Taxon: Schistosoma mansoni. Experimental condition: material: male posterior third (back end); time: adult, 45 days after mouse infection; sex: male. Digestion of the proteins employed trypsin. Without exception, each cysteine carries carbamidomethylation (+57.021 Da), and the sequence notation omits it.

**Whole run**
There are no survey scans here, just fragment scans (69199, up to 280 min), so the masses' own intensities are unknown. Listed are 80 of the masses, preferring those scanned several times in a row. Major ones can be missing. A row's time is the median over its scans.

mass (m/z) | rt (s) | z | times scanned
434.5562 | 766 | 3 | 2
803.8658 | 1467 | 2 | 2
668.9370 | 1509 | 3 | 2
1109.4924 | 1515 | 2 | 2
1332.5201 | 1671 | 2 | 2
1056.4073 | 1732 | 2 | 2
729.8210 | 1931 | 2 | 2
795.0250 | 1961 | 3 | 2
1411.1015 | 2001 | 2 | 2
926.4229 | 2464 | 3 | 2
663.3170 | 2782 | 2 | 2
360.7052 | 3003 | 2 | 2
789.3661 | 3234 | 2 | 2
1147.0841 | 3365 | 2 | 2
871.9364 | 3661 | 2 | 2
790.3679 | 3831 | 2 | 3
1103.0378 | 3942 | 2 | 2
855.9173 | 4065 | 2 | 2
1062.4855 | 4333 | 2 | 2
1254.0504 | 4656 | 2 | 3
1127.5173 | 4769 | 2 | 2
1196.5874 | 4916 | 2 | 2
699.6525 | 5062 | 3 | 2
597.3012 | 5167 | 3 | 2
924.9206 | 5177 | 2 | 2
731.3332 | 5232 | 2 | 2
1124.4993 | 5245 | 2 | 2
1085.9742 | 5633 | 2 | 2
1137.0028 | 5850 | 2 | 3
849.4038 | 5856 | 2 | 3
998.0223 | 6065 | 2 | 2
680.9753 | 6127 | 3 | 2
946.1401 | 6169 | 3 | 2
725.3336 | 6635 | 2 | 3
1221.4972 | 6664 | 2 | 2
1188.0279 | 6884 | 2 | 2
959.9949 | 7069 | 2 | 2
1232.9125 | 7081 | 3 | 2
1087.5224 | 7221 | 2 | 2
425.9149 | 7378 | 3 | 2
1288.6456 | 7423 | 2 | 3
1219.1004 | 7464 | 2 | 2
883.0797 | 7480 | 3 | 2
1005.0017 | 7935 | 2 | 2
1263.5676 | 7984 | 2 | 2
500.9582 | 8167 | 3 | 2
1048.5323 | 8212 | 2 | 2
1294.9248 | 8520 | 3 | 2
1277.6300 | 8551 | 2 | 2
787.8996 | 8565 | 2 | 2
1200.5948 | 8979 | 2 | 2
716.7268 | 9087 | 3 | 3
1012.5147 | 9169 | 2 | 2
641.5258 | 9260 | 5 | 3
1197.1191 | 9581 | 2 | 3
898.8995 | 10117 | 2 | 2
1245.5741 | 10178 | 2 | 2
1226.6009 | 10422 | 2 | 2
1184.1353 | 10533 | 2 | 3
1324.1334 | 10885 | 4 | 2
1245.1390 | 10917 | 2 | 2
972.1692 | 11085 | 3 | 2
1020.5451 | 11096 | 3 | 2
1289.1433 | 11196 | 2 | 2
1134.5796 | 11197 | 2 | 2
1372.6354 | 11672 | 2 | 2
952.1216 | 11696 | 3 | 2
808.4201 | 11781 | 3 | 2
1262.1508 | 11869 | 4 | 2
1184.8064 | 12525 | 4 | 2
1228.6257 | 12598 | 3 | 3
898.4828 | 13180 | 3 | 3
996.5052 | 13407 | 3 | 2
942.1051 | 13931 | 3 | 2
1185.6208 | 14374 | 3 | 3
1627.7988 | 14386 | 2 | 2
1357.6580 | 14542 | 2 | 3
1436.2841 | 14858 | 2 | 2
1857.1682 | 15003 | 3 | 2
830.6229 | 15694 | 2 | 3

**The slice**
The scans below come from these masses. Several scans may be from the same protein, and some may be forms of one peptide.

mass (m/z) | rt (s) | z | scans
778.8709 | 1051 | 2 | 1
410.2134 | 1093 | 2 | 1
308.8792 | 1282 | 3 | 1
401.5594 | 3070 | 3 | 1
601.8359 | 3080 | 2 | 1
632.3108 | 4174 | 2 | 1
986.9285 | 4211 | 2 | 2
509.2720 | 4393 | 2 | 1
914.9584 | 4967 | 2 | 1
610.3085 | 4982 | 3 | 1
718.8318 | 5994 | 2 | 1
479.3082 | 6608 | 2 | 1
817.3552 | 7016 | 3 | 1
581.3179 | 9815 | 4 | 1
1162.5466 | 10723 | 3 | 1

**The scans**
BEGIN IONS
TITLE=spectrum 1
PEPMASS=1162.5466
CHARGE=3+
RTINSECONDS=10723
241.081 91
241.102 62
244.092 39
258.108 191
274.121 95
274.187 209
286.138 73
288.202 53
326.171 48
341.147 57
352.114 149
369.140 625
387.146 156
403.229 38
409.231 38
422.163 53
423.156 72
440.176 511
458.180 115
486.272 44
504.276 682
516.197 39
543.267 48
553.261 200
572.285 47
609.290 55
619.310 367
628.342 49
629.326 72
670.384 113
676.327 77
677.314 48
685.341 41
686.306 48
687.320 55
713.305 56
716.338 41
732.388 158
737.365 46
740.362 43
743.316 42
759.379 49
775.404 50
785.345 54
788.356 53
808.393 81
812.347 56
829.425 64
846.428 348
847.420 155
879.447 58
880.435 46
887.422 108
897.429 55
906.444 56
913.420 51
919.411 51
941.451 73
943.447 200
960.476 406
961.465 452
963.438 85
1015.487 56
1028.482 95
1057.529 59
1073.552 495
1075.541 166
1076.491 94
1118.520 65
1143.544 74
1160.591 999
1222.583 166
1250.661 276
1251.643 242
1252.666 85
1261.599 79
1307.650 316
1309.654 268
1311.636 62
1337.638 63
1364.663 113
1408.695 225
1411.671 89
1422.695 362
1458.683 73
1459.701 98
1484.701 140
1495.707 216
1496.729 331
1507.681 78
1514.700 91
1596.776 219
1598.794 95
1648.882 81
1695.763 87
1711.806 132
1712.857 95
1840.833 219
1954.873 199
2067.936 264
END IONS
Peak annotations: [(274.187, "y2 +VR"), (403.229, "y3 +E"), (504.276, "y4 +T"), (619.310, "y5 +D"), (732.388, "y6 +L"), (846.428, "y7 +N"), (960.476, "y8 +N"), (1073.552, "y9 +L"), (1160.591, "y10 +S"), (1307.650, "y11 +F"), (1408.695, "y12 +T"), (1495.707, "y13 +S"), (1596.776, "y14 +T"), (1711.806, "y15 +D"), (1840.833, "y16 +E"), (1954.873, "y17 +N"), (2067.936, "y18 +L"), (1514.700, "y27^2"), (258.108, "b2 +EQ"), (387.146, "b3 +E"), (458.180, "b4 +A"), (743.316, "b7 +LGD"), (913.420, "b9 +LG"), (486.272, "y4-H2O"), (943.447, "y8-NH3"), (1143.544, "y10-NH3"), (572.285, "y10-NH3^2"), (847.420, "y15-H2O^2"), (241.081, "b2-NH3"), (369.140, "b3-H2O"), (440.176, "b4-H2O"), (553.261, "b5-H2O"), (244.092, "int. NE"), (286.138, "int. LGD")]
Potential peptides:
* EQEALGDLGDDFKLNEDTSTFSLNNLDTEVR (confidence 99%)

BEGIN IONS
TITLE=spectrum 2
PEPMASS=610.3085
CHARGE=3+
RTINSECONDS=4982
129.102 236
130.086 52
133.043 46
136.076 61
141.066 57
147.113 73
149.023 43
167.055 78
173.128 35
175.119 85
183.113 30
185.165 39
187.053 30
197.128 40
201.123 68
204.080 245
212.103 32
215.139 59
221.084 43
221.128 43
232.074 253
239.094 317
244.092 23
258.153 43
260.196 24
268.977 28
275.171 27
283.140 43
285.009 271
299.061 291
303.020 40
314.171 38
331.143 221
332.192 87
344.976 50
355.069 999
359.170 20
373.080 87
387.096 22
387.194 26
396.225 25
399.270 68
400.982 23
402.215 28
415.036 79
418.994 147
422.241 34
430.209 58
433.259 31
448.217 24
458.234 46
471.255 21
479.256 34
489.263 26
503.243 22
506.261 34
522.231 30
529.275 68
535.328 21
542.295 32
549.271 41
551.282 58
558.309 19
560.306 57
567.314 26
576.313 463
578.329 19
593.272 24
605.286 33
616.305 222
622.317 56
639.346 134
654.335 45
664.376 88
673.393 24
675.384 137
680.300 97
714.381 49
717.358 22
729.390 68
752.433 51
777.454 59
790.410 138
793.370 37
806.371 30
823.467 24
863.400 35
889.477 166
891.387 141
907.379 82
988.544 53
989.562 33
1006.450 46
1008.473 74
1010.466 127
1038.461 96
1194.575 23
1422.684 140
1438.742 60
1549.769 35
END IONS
Peak annotations: [(147.113, "y1 +K"), (260.196, "y2 +L"), (549.271, "y4 +CE"), (907.379, "y7 +NED"), (1006.450, "y8 +V"), (639.346, "b6"), (752.433, "b7 +I"), (823.467, "b8 +A"), (129.102, "y1-H2O"), (130.086, "y1-NH3"), (622.317, "b6-NH3"), (201.123, "a2"), (133.043, "imm C(cam)")]
Potential peptides:
* DLKPANIAVNEDCELK (confidence 90%)

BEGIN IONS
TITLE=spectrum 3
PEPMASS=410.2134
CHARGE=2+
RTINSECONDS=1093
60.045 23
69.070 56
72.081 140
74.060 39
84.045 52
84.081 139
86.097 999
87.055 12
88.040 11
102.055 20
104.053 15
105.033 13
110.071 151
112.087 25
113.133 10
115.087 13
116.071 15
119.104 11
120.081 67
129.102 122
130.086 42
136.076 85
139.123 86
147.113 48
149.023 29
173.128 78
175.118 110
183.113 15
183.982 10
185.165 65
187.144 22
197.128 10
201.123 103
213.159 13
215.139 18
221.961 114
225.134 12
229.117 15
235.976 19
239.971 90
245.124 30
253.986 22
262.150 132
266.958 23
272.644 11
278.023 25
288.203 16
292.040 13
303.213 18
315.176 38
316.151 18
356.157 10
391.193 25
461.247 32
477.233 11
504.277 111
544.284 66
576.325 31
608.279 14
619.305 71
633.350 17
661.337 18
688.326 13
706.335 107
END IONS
Peak annotations: [(175.118, "y1 +R"), (262.150, "y2 +S"), (391.193, "y3 +E"), (504.277, "y4 +L"), (619.305, "y5 +D"), (706.335, "y6 +S"), (201.123, "b2 +IS"), (316.151, "b3 +D"), (245.124, "y2-NH3"), (688.326, "y6-H2O"), (183.113, "b2-H2O"), (173.128, "a2"), (229.117, "int. DL"), (60.045, "imm S"), (84.045, "imm E-H2O"), (86.097, "imm L/I"), (88.040, "imm D"), (102.055, "imm E"), (112.087, "imm R-NH3")]
Potential peptides:
* ISDLESR (confidence 99%)

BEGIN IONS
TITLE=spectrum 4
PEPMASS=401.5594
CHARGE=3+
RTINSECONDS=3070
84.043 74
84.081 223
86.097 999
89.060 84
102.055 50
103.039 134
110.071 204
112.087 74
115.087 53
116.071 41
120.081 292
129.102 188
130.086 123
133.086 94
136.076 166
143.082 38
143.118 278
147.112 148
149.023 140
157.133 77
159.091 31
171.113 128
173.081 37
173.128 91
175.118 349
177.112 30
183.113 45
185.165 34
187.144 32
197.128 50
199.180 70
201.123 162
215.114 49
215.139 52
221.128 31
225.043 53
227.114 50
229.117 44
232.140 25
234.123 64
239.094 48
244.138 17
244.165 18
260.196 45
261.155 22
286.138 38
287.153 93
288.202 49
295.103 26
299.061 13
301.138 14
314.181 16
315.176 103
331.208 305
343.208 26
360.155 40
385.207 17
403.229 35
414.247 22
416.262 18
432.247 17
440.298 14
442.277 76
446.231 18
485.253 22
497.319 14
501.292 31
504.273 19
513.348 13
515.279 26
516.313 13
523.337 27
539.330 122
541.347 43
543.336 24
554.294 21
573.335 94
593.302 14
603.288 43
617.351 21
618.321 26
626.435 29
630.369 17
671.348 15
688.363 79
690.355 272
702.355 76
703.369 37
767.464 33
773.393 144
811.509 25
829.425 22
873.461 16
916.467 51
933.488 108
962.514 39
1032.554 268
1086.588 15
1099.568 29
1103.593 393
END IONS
Peak annotations: [(175.118, "y1 +R"), (232.140, "y2 +G"), (331.208, "y3 +V"), (446.231, "y4 +D"), (593.302, "y5 +F"), (690.355, "y6 +P"), (933.488, "y8 +SR"), (1032.554, "y9 +V"), (1103.593, "y10 +A"), (171.113, "b2 +VA"), (215.114, "y2-NH3"), (314.181, "y3-NH3"), (829.425, "y7-NH3"), (916.467, "y8-NH3"), (143.118, "a2"), (343.208, "int. VSR"), (360.155, "int. PFD"), (414.247, "int. AVSR"), (112.087, "imm R-NH3"), (120.081, "imm F")]
Potential peptides:
* VAVSRPFDVGR (confidence 99%)

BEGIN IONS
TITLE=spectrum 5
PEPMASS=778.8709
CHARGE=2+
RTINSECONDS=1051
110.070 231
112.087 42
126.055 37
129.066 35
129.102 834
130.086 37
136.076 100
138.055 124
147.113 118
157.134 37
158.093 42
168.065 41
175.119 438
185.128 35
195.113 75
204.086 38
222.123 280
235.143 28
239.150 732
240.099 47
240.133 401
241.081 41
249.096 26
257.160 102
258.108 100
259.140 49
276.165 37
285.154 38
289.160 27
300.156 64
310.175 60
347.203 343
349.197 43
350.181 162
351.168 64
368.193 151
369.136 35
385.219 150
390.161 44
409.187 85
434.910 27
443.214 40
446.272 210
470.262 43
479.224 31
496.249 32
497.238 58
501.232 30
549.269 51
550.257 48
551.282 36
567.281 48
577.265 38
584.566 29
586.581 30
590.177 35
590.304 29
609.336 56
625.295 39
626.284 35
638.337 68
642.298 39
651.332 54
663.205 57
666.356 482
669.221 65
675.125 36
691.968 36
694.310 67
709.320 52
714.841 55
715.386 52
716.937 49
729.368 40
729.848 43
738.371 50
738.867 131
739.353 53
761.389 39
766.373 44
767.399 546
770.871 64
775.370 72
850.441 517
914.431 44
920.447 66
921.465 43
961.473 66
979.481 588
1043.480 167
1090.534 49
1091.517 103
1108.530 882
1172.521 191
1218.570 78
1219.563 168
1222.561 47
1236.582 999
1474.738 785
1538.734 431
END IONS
Peak annotations: [(175.119, "y1 +R"), (276.165, "y2 +T"), (347.203, "y3 +A"), (446.272, "y4 +V"), (609.336, "y5 +Y"), (666.356, "y6 +G"), (767.399, "y7 +T"), (914.431, "y8 +M[+15.9949]"), (1043.480, "y9 +E"), (1172.521, "y10 +E"), (714.841, "y12^2 +KQ"), (257.160, "b2 +QK"), (385.219, "b3 +Q"), (158.093, "y1-NH3"), (259.140, "y2-NH3"), (850.441, "y8-CH4SO"), (979.481, "y9-CH4SO"), (1108.530, "y10-CH4SO"), (1236.582, "y11-CH4SO"), (239.150, "b2-H2O"), (240.133, "b2-NH3"), (368.193, "b3-NH3"), (496.249, "b4-H2O"), (497.238, "b4-NH3"), (625.295, "b5-H2O"), (112.087, "imm R-NH3"), (136.076, "imm Y")]
Potential peptides:
* QKQEEM[+15.9949]TGYVATR (confidence 99%)

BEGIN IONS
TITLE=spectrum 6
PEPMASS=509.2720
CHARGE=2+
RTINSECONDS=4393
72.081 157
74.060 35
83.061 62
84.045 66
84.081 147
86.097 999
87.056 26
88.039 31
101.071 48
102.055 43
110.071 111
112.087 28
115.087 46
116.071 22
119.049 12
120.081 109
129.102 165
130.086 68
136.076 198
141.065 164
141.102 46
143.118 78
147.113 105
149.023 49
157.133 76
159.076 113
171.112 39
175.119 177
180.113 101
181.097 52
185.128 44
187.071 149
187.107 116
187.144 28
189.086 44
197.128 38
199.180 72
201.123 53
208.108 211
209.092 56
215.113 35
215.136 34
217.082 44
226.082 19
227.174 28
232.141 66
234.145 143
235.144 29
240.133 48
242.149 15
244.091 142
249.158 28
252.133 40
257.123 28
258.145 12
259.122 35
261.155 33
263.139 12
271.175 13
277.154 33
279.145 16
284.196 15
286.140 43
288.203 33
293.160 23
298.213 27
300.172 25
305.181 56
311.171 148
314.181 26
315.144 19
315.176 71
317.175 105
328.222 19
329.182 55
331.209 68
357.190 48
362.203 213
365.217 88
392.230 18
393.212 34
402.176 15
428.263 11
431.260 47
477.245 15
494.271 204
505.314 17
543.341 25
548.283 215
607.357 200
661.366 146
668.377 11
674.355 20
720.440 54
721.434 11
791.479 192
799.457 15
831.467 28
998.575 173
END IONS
Peak annotations: [(147.113, "y1 +K"), (234.145, "y2 +S"), (305.181, "y3 +A"), (362.203, "y4 +G"), (548.283, "y5 +W"), (661.366, "y6 +L"), (831.467, "y8 +GL"), (187.071, "b2 +AD"), (244.091, "b3 +G"), (129.102, "y1-H2O"), (130.086, "y1-NH3"), (226.082, "b3-H2O"), (159.076, "a2"), (284.196, "int. GLL"), (286.140, "int. DGL"), (315.144, "int. WGA"), (357.190, "int. LWG"), (402.176, "int. WGAS"), (84.081, "imm K-NH3"), (86.097, "imm L/I"), (88.039, "imm D")]
Potential peptides:
* ADGLLWGASK (confidence 99%)
Probable second peptide in the scan: QPALLYVGR/2 at m/z 508.80, with y1 175.119, y2 232.141, y3 331.209, y4 494.271, y5 607.357, y6 720.440, y7 791.479

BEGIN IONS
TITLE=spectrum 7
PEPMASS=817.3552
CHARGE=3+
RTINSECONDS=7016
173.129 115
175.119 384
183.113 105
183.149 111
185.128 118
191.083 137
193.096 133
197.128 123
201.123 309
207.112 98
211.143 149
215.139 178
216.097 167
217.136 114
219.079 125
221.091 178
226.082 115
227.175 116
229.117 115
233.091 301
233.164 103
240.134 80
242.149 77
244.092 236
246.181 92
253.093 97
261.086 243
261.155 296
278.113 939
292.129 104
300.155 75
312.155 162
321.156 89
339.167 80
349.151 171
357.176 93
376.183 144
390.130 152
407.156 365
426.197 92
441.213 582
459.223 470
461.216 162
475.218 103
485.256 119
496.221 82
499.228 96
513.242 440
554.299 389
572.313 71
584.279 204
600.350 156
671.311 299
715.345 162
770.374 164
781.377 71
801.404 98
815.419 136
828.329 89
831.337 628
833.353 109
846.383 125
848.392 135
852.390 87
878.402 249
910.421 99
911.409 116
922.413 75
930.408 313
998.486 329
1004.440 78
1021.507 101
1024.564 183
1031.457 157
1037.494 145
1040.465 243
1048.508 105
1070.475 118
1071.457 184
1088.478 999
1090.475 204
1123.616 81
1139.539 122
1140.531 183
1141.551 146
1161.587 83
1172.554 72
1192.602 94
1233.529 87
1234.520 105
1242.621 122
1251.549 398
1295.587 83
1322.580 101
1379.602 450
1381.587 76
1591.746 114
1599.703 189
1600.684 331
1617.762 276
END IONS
Peak annotations: [(261.155, "y2 +NK"), (376.183, "y3 +D"), (513.242, "y4 +H"), (584.279, "y5 +A"), (671.311, "y6 +S"), (831.337, "y7 +C"), (930.408, "y8 +V"), (1031.457, "y9 +T"), (1088.478, "y10 +G"), (1251.549, "y11 +Y"), (1322.580, "y12 +A"), (1379.602, "y13 +G"), (922.413, "y17^2"), (278.113, "b2 +YN"), (407.156, "b3 +E"), (496.221, "y4-NH3"), (1070.475, "y10-H2O"), (1071.457, "y10-NH3"), (1233.529, "y11-H2O"), (1234.520, "y11-NH3"), (261.086, "b2-NH3"), (390.130, "b3-NH3"), (292.129, "int. YGA"), (339.167, "int. NEL-H2O"), (349.151, "int. GYGA"), (357.176, "int. NEL")]
Potential peptides:
* YNELSMIGYGAYGTVCSAHDNK (confidence 90%)

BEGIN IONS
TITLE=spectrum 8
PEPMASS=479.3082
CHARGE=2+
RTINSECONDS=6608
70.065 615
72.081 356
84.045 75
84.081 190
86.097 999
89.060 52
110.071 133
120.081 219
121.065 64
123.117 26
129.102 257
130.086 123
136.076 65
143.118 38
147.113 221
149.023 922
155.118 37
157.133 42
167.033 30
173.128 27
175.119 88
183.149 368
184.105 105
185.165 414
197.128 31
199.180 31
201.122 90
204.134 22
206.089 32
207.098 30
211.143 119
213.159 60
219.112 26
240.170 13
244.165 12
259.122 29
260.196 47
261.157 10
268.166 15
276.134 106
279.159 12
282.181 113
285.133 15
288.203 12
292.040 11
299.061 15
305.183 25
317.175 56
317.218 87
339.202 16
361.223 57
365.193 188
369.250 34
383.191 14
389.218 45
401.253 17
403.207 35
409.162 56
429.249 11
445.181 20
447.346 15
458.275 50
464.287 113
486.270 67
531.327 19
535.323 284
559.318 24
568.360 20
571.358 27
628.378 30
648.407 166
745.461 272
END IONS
Peak annotations: [(147.113, "y1 +K"), (260.196, "y2 +I"), (317.218, "y3 +G"), (464.287, "y4 +F"), (535.323, "y5 +A"), (268.166, "y5^2"), (648.407, "y6 +I"), (745.461, "y7 +P"), (213.159, "b2 +LV"), (129.102, "y1-H2O"), (130.086, "y1-NH3"), (185.165, "a2"), (183.149, "int. PI-CO"), (197.128, "int. VP"), (211.143, "int. PI"), (219.112, "int. AF"), (276.134, "int. AFG"), (282.181, "int. PIA"), (389.218, "int. IAFG"), (429.249, "int. PIAF"), (486.270, "int. PIAFG"), (70.065, "imm P"), (72.081, "imm V"), (84.081, "imm K-NH3"), (86.097, "imm L/I"), (120.081, "imm F")]
Potential peptides:
* LVPIAFGIK (confidence 99%)

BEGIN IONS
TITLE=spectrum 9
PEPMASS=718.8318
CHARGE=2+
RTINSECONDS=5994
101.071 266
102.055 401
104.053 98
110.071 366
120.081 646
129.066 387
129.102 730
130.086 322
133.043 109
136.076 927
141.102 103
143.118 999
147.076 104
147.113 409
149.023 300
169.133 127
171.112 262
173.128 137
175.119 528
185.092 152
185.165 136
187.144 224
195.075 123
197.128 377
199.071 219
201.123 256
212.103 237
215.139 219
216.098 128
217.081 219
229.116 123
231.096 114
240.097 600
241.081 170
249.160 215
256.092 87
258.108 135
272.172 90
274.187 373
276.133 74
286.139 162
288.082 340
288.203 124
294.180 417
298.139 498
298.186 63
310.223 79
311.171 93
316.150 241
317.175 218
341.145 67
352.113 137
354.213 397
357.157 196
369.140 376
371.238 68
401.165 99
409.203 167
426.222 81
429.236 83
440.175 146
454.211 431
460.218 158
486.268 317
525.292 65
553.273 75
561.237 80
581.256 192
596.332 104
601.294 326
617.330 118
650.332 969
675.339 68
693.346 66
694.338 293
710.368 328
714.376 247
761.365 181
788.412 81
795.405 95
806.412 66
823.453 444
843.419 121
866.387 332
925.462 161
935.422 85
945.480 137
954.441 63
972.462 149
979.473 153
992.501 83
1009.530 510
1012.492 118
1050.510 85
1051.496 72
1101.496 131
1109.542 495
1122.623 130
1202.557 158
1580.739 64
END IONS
Peak annotations: [(147.113, "y1 +K"), (294.180, "y2 +F"), (409.203, "y3 +D"), (581.256, "y5 +GD"), (694.338, "y6 +L"), (866.387, "y8 +GD"), (979.473, "y9 +L"), (1050.510, "y10 +A"), (258.108, "b2 +EQ"), (129.102, "y1-H2O"), (130.086, "y1-NH3"), (240.097, "b2-H2O"), (241.081, "b2-NH3"), (369.140, "b3-H2O"), (440.175, "b4-H2O"), (102.055, "a1"), (286.139, "int. LGD"), (288.082, "int. GDD"), (401.165, "int. DLGD"), (101.071, "imm Q"), (120.081, "imm F")]
Potential peptides:
* EQEALGDLGDDFK (confidence 99%)
Probable second peptide in the scan: LTNPSFQPVCFK/2 at m/z 719.36, with b2 215.139, y3 454.211, y5 650.332, y7 925.462, y8 1012.492, y9 1109.542

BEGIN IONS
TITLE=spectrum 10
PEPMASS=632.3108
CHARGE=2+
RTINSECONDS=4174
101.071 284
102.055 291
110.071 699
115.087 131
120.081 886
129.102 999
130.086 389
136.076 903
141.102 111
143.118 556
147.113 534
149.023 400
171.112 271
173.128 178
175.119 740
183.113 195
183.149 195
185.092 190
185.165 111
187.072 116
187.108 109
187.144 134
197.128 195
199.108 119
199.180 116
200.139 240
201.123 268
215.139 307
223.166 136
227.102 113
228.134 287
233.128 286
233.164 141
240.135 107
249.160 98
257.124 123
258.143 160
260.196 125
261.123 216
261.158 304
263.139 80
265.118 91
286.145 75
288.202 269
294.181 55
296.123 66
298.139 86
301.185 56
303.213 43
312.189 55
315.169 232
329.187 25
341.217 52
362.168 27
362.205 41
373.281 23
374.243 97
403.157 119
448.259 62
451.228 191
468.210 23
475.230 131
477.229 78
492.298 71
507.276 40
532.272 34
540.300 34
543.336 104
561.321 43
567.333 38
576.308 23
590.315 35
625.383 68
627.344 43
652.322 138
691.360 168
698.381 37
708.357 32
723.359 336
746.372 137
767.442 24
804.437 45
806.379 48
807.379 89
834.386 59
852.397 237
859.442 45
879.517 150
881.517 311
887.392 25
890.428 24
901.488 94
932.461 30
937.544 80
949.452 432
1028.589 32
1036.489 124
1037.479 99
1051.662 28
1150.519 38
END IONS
Peak annotations: [(175.119, "y1 +R"), (288.202, "y2 +I"), (492.298, "y4 +GF"), (652.322, "y5 +C"), (723.359, "y6 +A"), (852.397, "y7 +E"), (949.452, "y8 +P"), (475.230, "y8^2"), (1036.489, "y9 +S"), (1150.519, "y10 +N"), (228.134, "b2 +IN"), (315.169, "b3 +S"), (834.386, "y7-H2O"), (298.139, "b3-NH3"), (200.139, "a2"), (102.055, "imm E"), (120.081, "imm F")]
Potential peptides:
* INSPEACGFIR (confidence 99%)

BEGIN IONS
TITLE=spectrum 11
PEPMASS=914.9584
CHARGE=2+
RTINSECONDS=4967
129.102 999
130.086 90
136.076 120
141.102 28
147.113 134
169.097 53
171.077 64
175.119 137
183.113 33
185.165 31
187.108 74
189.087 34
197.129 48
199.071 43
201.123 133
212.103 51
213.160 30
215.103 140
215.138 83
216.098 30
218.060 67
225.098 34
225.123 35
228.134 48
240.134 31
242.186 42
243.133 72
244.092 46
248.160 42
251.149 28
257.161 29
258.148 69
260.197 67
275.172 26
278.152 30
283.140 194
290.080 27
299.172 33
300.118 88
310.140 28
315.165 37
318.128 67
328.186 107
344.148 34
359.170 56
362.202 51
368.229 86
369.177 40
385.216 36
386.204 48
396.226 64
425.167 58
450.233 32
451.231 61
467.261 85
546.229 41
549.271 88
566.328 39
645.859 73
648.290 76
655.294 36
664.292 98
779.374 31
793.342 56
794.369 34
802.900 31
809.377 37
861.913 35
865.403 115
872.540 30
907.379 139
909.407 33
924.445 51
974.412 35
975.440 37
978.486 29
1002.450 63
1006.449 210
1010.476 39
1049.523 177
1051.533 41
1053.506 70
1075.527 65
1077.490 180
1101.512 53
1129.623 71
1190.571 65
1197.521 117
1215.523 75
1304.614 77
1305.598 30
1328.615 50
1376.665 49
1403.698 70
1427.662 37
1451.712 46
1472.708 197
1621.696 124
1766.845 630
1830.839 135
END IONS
Same neutral mass as scan 2, at another charge and at about the same time. The peaks in common include scan 2's y1, y2, y4, y7 and y8.
Peak annotations: [(147.113, "y1 +K"), (260.197, "y2 +L"), (549.271, "y4 +CE"), (664.292, "y5 +D"), (793.342, "y6 +E"), (907.379, "y7 +N"), (1006.449, "y8 +V"), (1077.490, "y9 +A"), (1190.571, "y10 +I"), (1304.614, "y11 +N"), (1472.708, "y13 +PA"), (129.102, "y1-H2O"), (130.086, "y1-NH3"), (242.186, "y2-H2O"), (201.123, "a2")]
Potential peptides:
* DLKPANIAVNEDCELK (confidence 99%)

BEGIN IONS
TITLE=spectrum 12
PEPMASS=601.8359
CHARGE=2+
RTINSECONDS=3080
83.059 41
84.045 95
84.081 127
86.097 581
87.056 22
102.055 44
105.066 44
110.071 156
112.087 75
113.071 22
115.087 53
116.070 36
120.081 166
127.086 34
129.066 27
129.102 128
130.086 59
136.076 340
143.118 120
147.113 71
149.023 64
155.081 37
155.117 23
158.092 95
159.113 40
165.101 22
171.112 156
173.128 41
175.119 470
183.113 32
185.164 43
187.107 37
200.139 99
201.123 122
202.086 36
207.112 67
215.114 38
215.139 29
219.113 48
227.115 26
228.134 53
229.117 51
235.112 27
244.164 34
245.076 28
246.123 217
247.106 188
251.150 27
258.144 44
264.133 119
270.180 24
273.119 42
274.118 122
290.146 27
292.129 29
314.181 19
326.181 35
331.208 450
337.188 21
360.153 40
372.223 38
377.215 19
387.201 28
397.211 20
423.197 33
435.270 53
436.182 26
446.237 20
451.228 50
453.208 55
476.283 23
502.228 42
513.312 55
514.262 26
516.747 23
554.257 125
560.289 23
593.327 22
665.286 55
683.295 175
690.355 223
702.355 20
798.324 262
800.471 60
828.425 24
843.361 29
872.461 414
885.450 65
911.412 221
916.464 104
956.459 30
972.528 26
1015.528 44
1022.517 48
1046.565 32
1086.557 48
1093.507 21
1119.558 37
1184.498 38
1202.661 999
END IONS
The same neutral mass as scan 4, in a different charge state and at about the same time. Shared peaks include scan 4's b2, y1, y3, y4 and y6.
Peak annotations: [(175.119, "y1 +R"), (331.208, "y3 +VG"), (446.237, "y4 +D"), (690.355, "y6 +PF"), (171.112, "b2 +VA"), (270.180, "b3 +V"), (513.312, "b5 +SR"), (872.461, "b8 +PFD"), (158.092, "y1-NH3"), (215.114, "y2-NH3"), (314.181, "y3-NH3"), (916.464, "y8-NH3"), (1015.528, "y9-NH3"), (1086.557, "y10-NH3"), (143.118, "a2"), (593.327, "parent-NH3^2"), (1202.661, "parent"), (258.144, "int. AVS"), (360.153, "int. PFD"), (112.087, "imm R-NH3"), (120.081, "imm F")]
Potential peptides:
* VAVSRPFDVGR (confidence 99%)
Probable second peptide in the scan: QYLDETYDR/2 at m/z 601.77, with y2 290.146, b2 292.129, y3 453.208, y4 554.257, y5 683.295, y6 798.324, y7 911.412

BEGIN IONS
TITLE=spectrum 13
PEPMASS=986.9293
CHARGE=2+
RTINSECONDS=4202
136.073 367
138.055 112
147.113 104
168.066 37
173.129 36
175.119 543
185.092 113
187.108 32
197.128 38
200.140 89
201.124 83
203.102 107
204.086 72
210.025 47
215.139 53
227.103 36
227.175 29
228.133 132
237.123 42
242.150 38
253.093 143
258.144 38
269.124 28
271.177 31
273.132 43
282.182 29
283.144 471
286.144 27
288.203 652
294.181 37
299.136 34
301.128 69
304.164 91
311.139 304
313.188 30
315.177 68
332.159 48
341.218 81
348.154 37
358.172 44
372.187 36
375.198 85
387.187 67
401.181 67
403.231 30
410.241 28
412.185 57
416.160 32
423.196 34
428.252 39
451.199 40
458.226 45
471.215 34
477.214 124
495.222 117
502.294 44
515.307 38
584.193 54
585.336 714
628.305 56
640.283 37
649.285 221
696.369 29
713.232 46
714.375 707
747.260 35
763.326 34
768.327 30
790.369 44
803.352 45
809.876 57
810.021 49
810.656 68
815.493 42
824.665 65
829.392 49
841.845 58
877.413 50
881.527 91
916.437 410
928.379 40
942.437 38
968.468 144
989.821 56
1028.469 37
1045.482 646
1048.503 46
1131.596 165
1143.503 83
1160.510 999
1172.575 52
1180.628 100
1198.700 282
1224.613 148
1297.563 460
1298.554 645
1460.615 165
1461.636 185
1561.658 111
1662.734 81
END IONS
Peak annotations: [(175.119, "y1 +R"), (304.164, "y2 +E"), (375.198, "y3 +A"), (585.336, "y5 +PI"), (714.375, "y6 +E"), (829.392, "y7 +D"), (916.437, "y8 +S"), (1045.482, "y9 +E"), (1160.510, "y10 +D"), (1297.563, "y11 +H"), (649.285, "y11^2"), (1460.615, "y12 +Y"), (1561.658, "y13 +T"), (1662.734, "y14 +T"), (311.139, "b2 +YF"), (412.185, "b3 +T"), (928.379, "b7"), (358.172, "y3-NH3"), (696.369, "y6-H2O"), (1028.469, "y9-NH3"), (640.283, "y11-H2O^2"), (495.222, "b4-H2O"), (283.144, "a2"), (185.092, "int. TT-H2O"), (203.102, "int. TT"), (227.103, "int. EP"), (253.093, "int. HD"), (273.132, "int. YH-CO"), (282.182, "int. PIA"), (301.128, "int. YH"), (136.073, "imm Y")]
Potential peptides:
* YFTTYHDESDEPIAER (confidence 99%)

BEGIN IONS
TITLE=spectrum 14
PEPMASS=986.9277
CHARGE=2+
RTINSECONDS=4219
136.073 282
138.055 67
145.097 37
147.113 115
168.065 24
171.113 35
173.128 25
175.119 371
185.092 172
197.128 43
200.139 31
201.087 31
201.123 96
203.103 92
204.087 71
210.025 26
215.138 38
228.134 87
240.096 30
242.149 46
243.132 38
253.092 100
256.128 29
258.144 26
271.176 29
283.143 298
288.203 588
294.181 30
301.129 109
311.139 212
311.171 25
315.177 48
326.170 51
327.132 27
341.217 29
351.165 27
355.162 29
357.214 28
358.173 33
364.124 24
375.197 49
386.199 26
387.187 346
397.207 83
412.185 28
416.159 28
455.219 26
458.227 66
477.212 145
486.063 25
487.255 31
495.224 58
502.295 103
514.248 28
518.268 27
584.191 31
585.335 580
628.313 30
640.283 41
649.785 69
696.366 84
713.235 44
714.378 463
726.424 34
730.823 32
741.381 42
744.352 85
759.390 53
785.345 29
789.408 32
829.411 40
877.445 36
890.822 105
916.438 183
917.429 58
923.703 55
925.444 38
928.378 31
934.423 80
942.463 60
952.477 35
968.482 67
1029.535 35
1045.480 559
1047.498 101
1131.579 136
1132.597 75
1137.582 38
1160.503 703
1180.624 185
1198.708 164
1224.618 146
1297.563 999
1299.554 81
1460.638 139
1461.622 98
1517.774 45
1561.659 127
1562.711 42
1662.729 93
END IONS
The same precursor as scan 13 and at about the same time. The peaks in common include that scan's y7, y8, y9, y10, y11, y12, y13 and y14.
Peak annotations: [(175.119, "y1 +R"), (375.197, "y3 +AE"), (585.335, "y5 +PI"), (714.378, "y6 +E"), (829.411, "y7 +D"), (916.438, "y8 +S"), (1045.480, "y9 +E"), (1160.503, "y10 +D"), (1297.563, "y11 +H"), (1460.638, "y12 +Y"), (730.823, "y12^2"), (1561.659, "y13 +T"), (1662.729, "y14 +T"), (311.139, "b2 +YF"), (412.185, "b3 +T"), (928.378, "b7"), (358.173, "y3-NH3"), (696.366, "y6-H2O"), (640.283, "y11-H2O^2"), (495.224, "b4-H2O"), (283.143, "a2"), (185.092, "int. TT-H2O"), (201.087, "int. AE"), (203.103, "int. TT"), (253.092, "int. HD"), (301.129, "int. YH"), (416.159, "int. YHD"), (136.073, "imm Y")]
Potential peptides:
* YFTTYHDESDEPIAER (confidence 99%)

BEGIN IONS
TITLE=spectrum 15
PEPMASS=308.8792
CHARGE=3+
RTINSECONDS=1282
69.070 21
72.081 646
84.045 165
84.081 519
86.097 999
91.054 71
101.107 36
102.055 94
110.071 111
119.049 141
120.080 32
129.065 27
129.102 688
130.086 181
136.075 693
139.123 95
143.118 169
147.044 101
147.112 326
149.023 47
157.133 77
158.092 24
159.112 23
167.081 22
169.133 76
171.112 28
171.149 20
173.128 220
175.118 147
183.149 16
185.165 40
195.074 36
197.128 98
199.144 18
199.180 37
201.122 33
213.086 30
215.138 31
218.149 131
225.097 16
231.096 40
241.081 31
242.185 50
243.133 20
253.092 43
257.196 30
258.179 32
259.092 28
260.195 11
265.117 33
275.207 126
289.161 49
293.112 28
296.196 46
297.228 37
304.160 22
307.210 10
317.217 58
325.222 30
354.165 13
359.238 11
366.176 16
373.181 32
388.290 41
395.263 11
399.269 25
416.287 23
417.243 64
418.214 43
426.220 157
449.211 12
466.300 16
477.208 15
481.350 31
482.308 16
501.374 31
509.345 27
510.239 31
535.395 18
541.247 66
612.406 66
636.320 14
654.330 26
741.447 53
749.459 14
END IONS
Peak annotations: [(147.112, "y1 +K"), (218.149, "y2 +A"), (317.217, "y3 +V"), (159.112, "y3^2"), (416.287, "y4 +V"), (258.179, "y5^2 +V"), (612.406, "y6 +P"), (509.345, "b5"), (129.102, "y1-H2O"), (130.086, "y1-NH3"), (201.122, "y2-NH3"), (296.196, "b3-NH3"), (197.128, "b4-NH3^2"), (157.133, "a2"), (481.350, "a5"), (325.222, "int. KPV"), (395.263, "int. PVVV"), (466.300, "int. PVVVA"), (72.081, "imm V"), (84.081, "imm K-NH3"), (86.097, "imm L/I"), (101.107, "imm K")]
Potential peptides:
* ALKPVVVAK (confidence 99%)

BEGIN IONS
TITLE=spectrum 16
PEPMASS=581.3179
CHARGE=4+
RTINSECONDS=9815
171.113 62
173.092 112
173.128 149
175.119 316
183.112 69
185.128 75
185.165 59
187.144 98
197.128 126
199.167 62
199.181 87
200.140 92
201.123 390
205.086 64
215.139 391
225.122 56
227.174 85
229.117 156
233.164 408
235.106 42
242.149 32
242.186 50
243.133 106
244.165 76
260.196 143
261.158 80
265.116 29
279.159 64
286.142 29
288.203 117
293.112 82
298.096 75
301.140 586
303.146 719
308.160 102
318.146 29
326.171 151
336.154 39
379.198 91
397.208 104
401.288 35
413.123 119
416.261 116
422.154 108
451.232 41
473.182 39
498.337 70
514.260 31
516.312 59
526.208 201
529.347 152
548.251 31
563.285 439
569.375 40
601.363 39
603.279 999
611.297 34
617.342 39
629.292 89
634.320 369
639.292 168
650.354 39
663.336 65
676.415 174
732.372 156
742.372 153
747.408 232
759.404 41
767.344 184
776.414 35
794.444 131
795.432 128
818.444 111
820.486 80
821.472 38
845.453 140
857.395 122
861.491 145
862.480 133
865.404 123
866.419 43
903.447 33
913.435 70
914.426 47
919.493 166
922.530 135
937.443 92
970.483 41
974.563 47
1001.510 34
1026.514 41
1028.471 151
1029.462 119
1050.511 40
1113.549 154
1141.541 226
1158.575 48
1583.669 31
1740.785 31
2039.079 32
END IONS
Peak annotations: -
Potential peptides: no reliable match

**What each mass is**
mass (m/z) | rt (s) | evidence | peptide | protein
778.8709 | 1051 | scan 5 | QKQEEM[+15.9949]TGYVATR | mitogen-activated protein kinase (A0A3Q0KM47)
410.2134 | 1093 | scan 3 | ISDLESR | Putative elongation factor-1 beta,delta (A0A3Q0KBP0)
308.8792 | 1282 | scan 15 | ALKPVVVAK | Putative elongation factor-1 beta,delta (A0A3Q0KBP0)
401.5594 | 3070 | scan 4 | VAVSRPFDVGR | Putative elongation factor-1 beta,delta (A0A3Q0KBP0)
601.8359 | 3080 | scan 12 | VAVSRPFDVGR | Putative elongation factor-1 beta,delta (A0A3Q0KBP0)
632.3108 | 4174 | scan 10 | INSPEACGFIR | mitogen-activated protein kinase (A0A3Q0KM47)
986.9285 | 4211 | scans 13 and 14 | YFTTYHDESDEPIAER | mitogen-activated protein kinase (A0A3Q0KM47)
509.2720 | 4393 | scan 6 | ADGLLWGASK | Putative elongation factor-1 beta,delta (A0A3Q0KBP0)
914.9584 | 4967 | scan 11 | DLKPANIAVNEDCELK | mitogen-activated protein kinase (A0A3Q0KM47)
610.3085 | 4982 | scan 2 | DLKPANIAVNEDCELK | mitogen-activated protein kinase (A0A3Q0KM47)
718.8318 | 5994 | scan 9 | EQEALGDLGDDFK | Clathrin light chain (G4VKR5)
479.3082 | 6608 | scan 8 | LVPIAFGIK | Putative elongation factor-1 beta,delta (A0A3Q0KBP0)
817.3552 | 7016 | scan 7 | YNELSMIGYGAYGTVCSAHDNK | mitogen-activated protein kinase (A0A3Q0KM47)
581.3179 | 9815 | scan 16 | unassigned | -
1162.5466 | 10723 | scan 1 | EQEALGDLGDDFKLNEDTSTFSLNNLDTEVR | Clathrin light chain (G4VKR5)

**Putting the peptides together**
- Scans 1 and 9: 2 peptides of Clathrin light chain (G4VKR5). These scans cover residues 14-44 of its 210 residues.
- Scans 2, 5, 7, 10, 11, 13 and 14: 5 peptides of mitogen-activated protein kinase (A0A3Q0KM47). These scans cover residues 27-48, 153-168, 177-189, 253-263 and 310-325 of its 370 residues.
- Scans 3, 4, 6, 8, 12 and 15: 5 peptides of Putative elongation factor-1 beta,delta (A0A3Q0KBP0). These scans cover residues 63-73, 88-94, 145-153 and 181-199 of its 239 residues.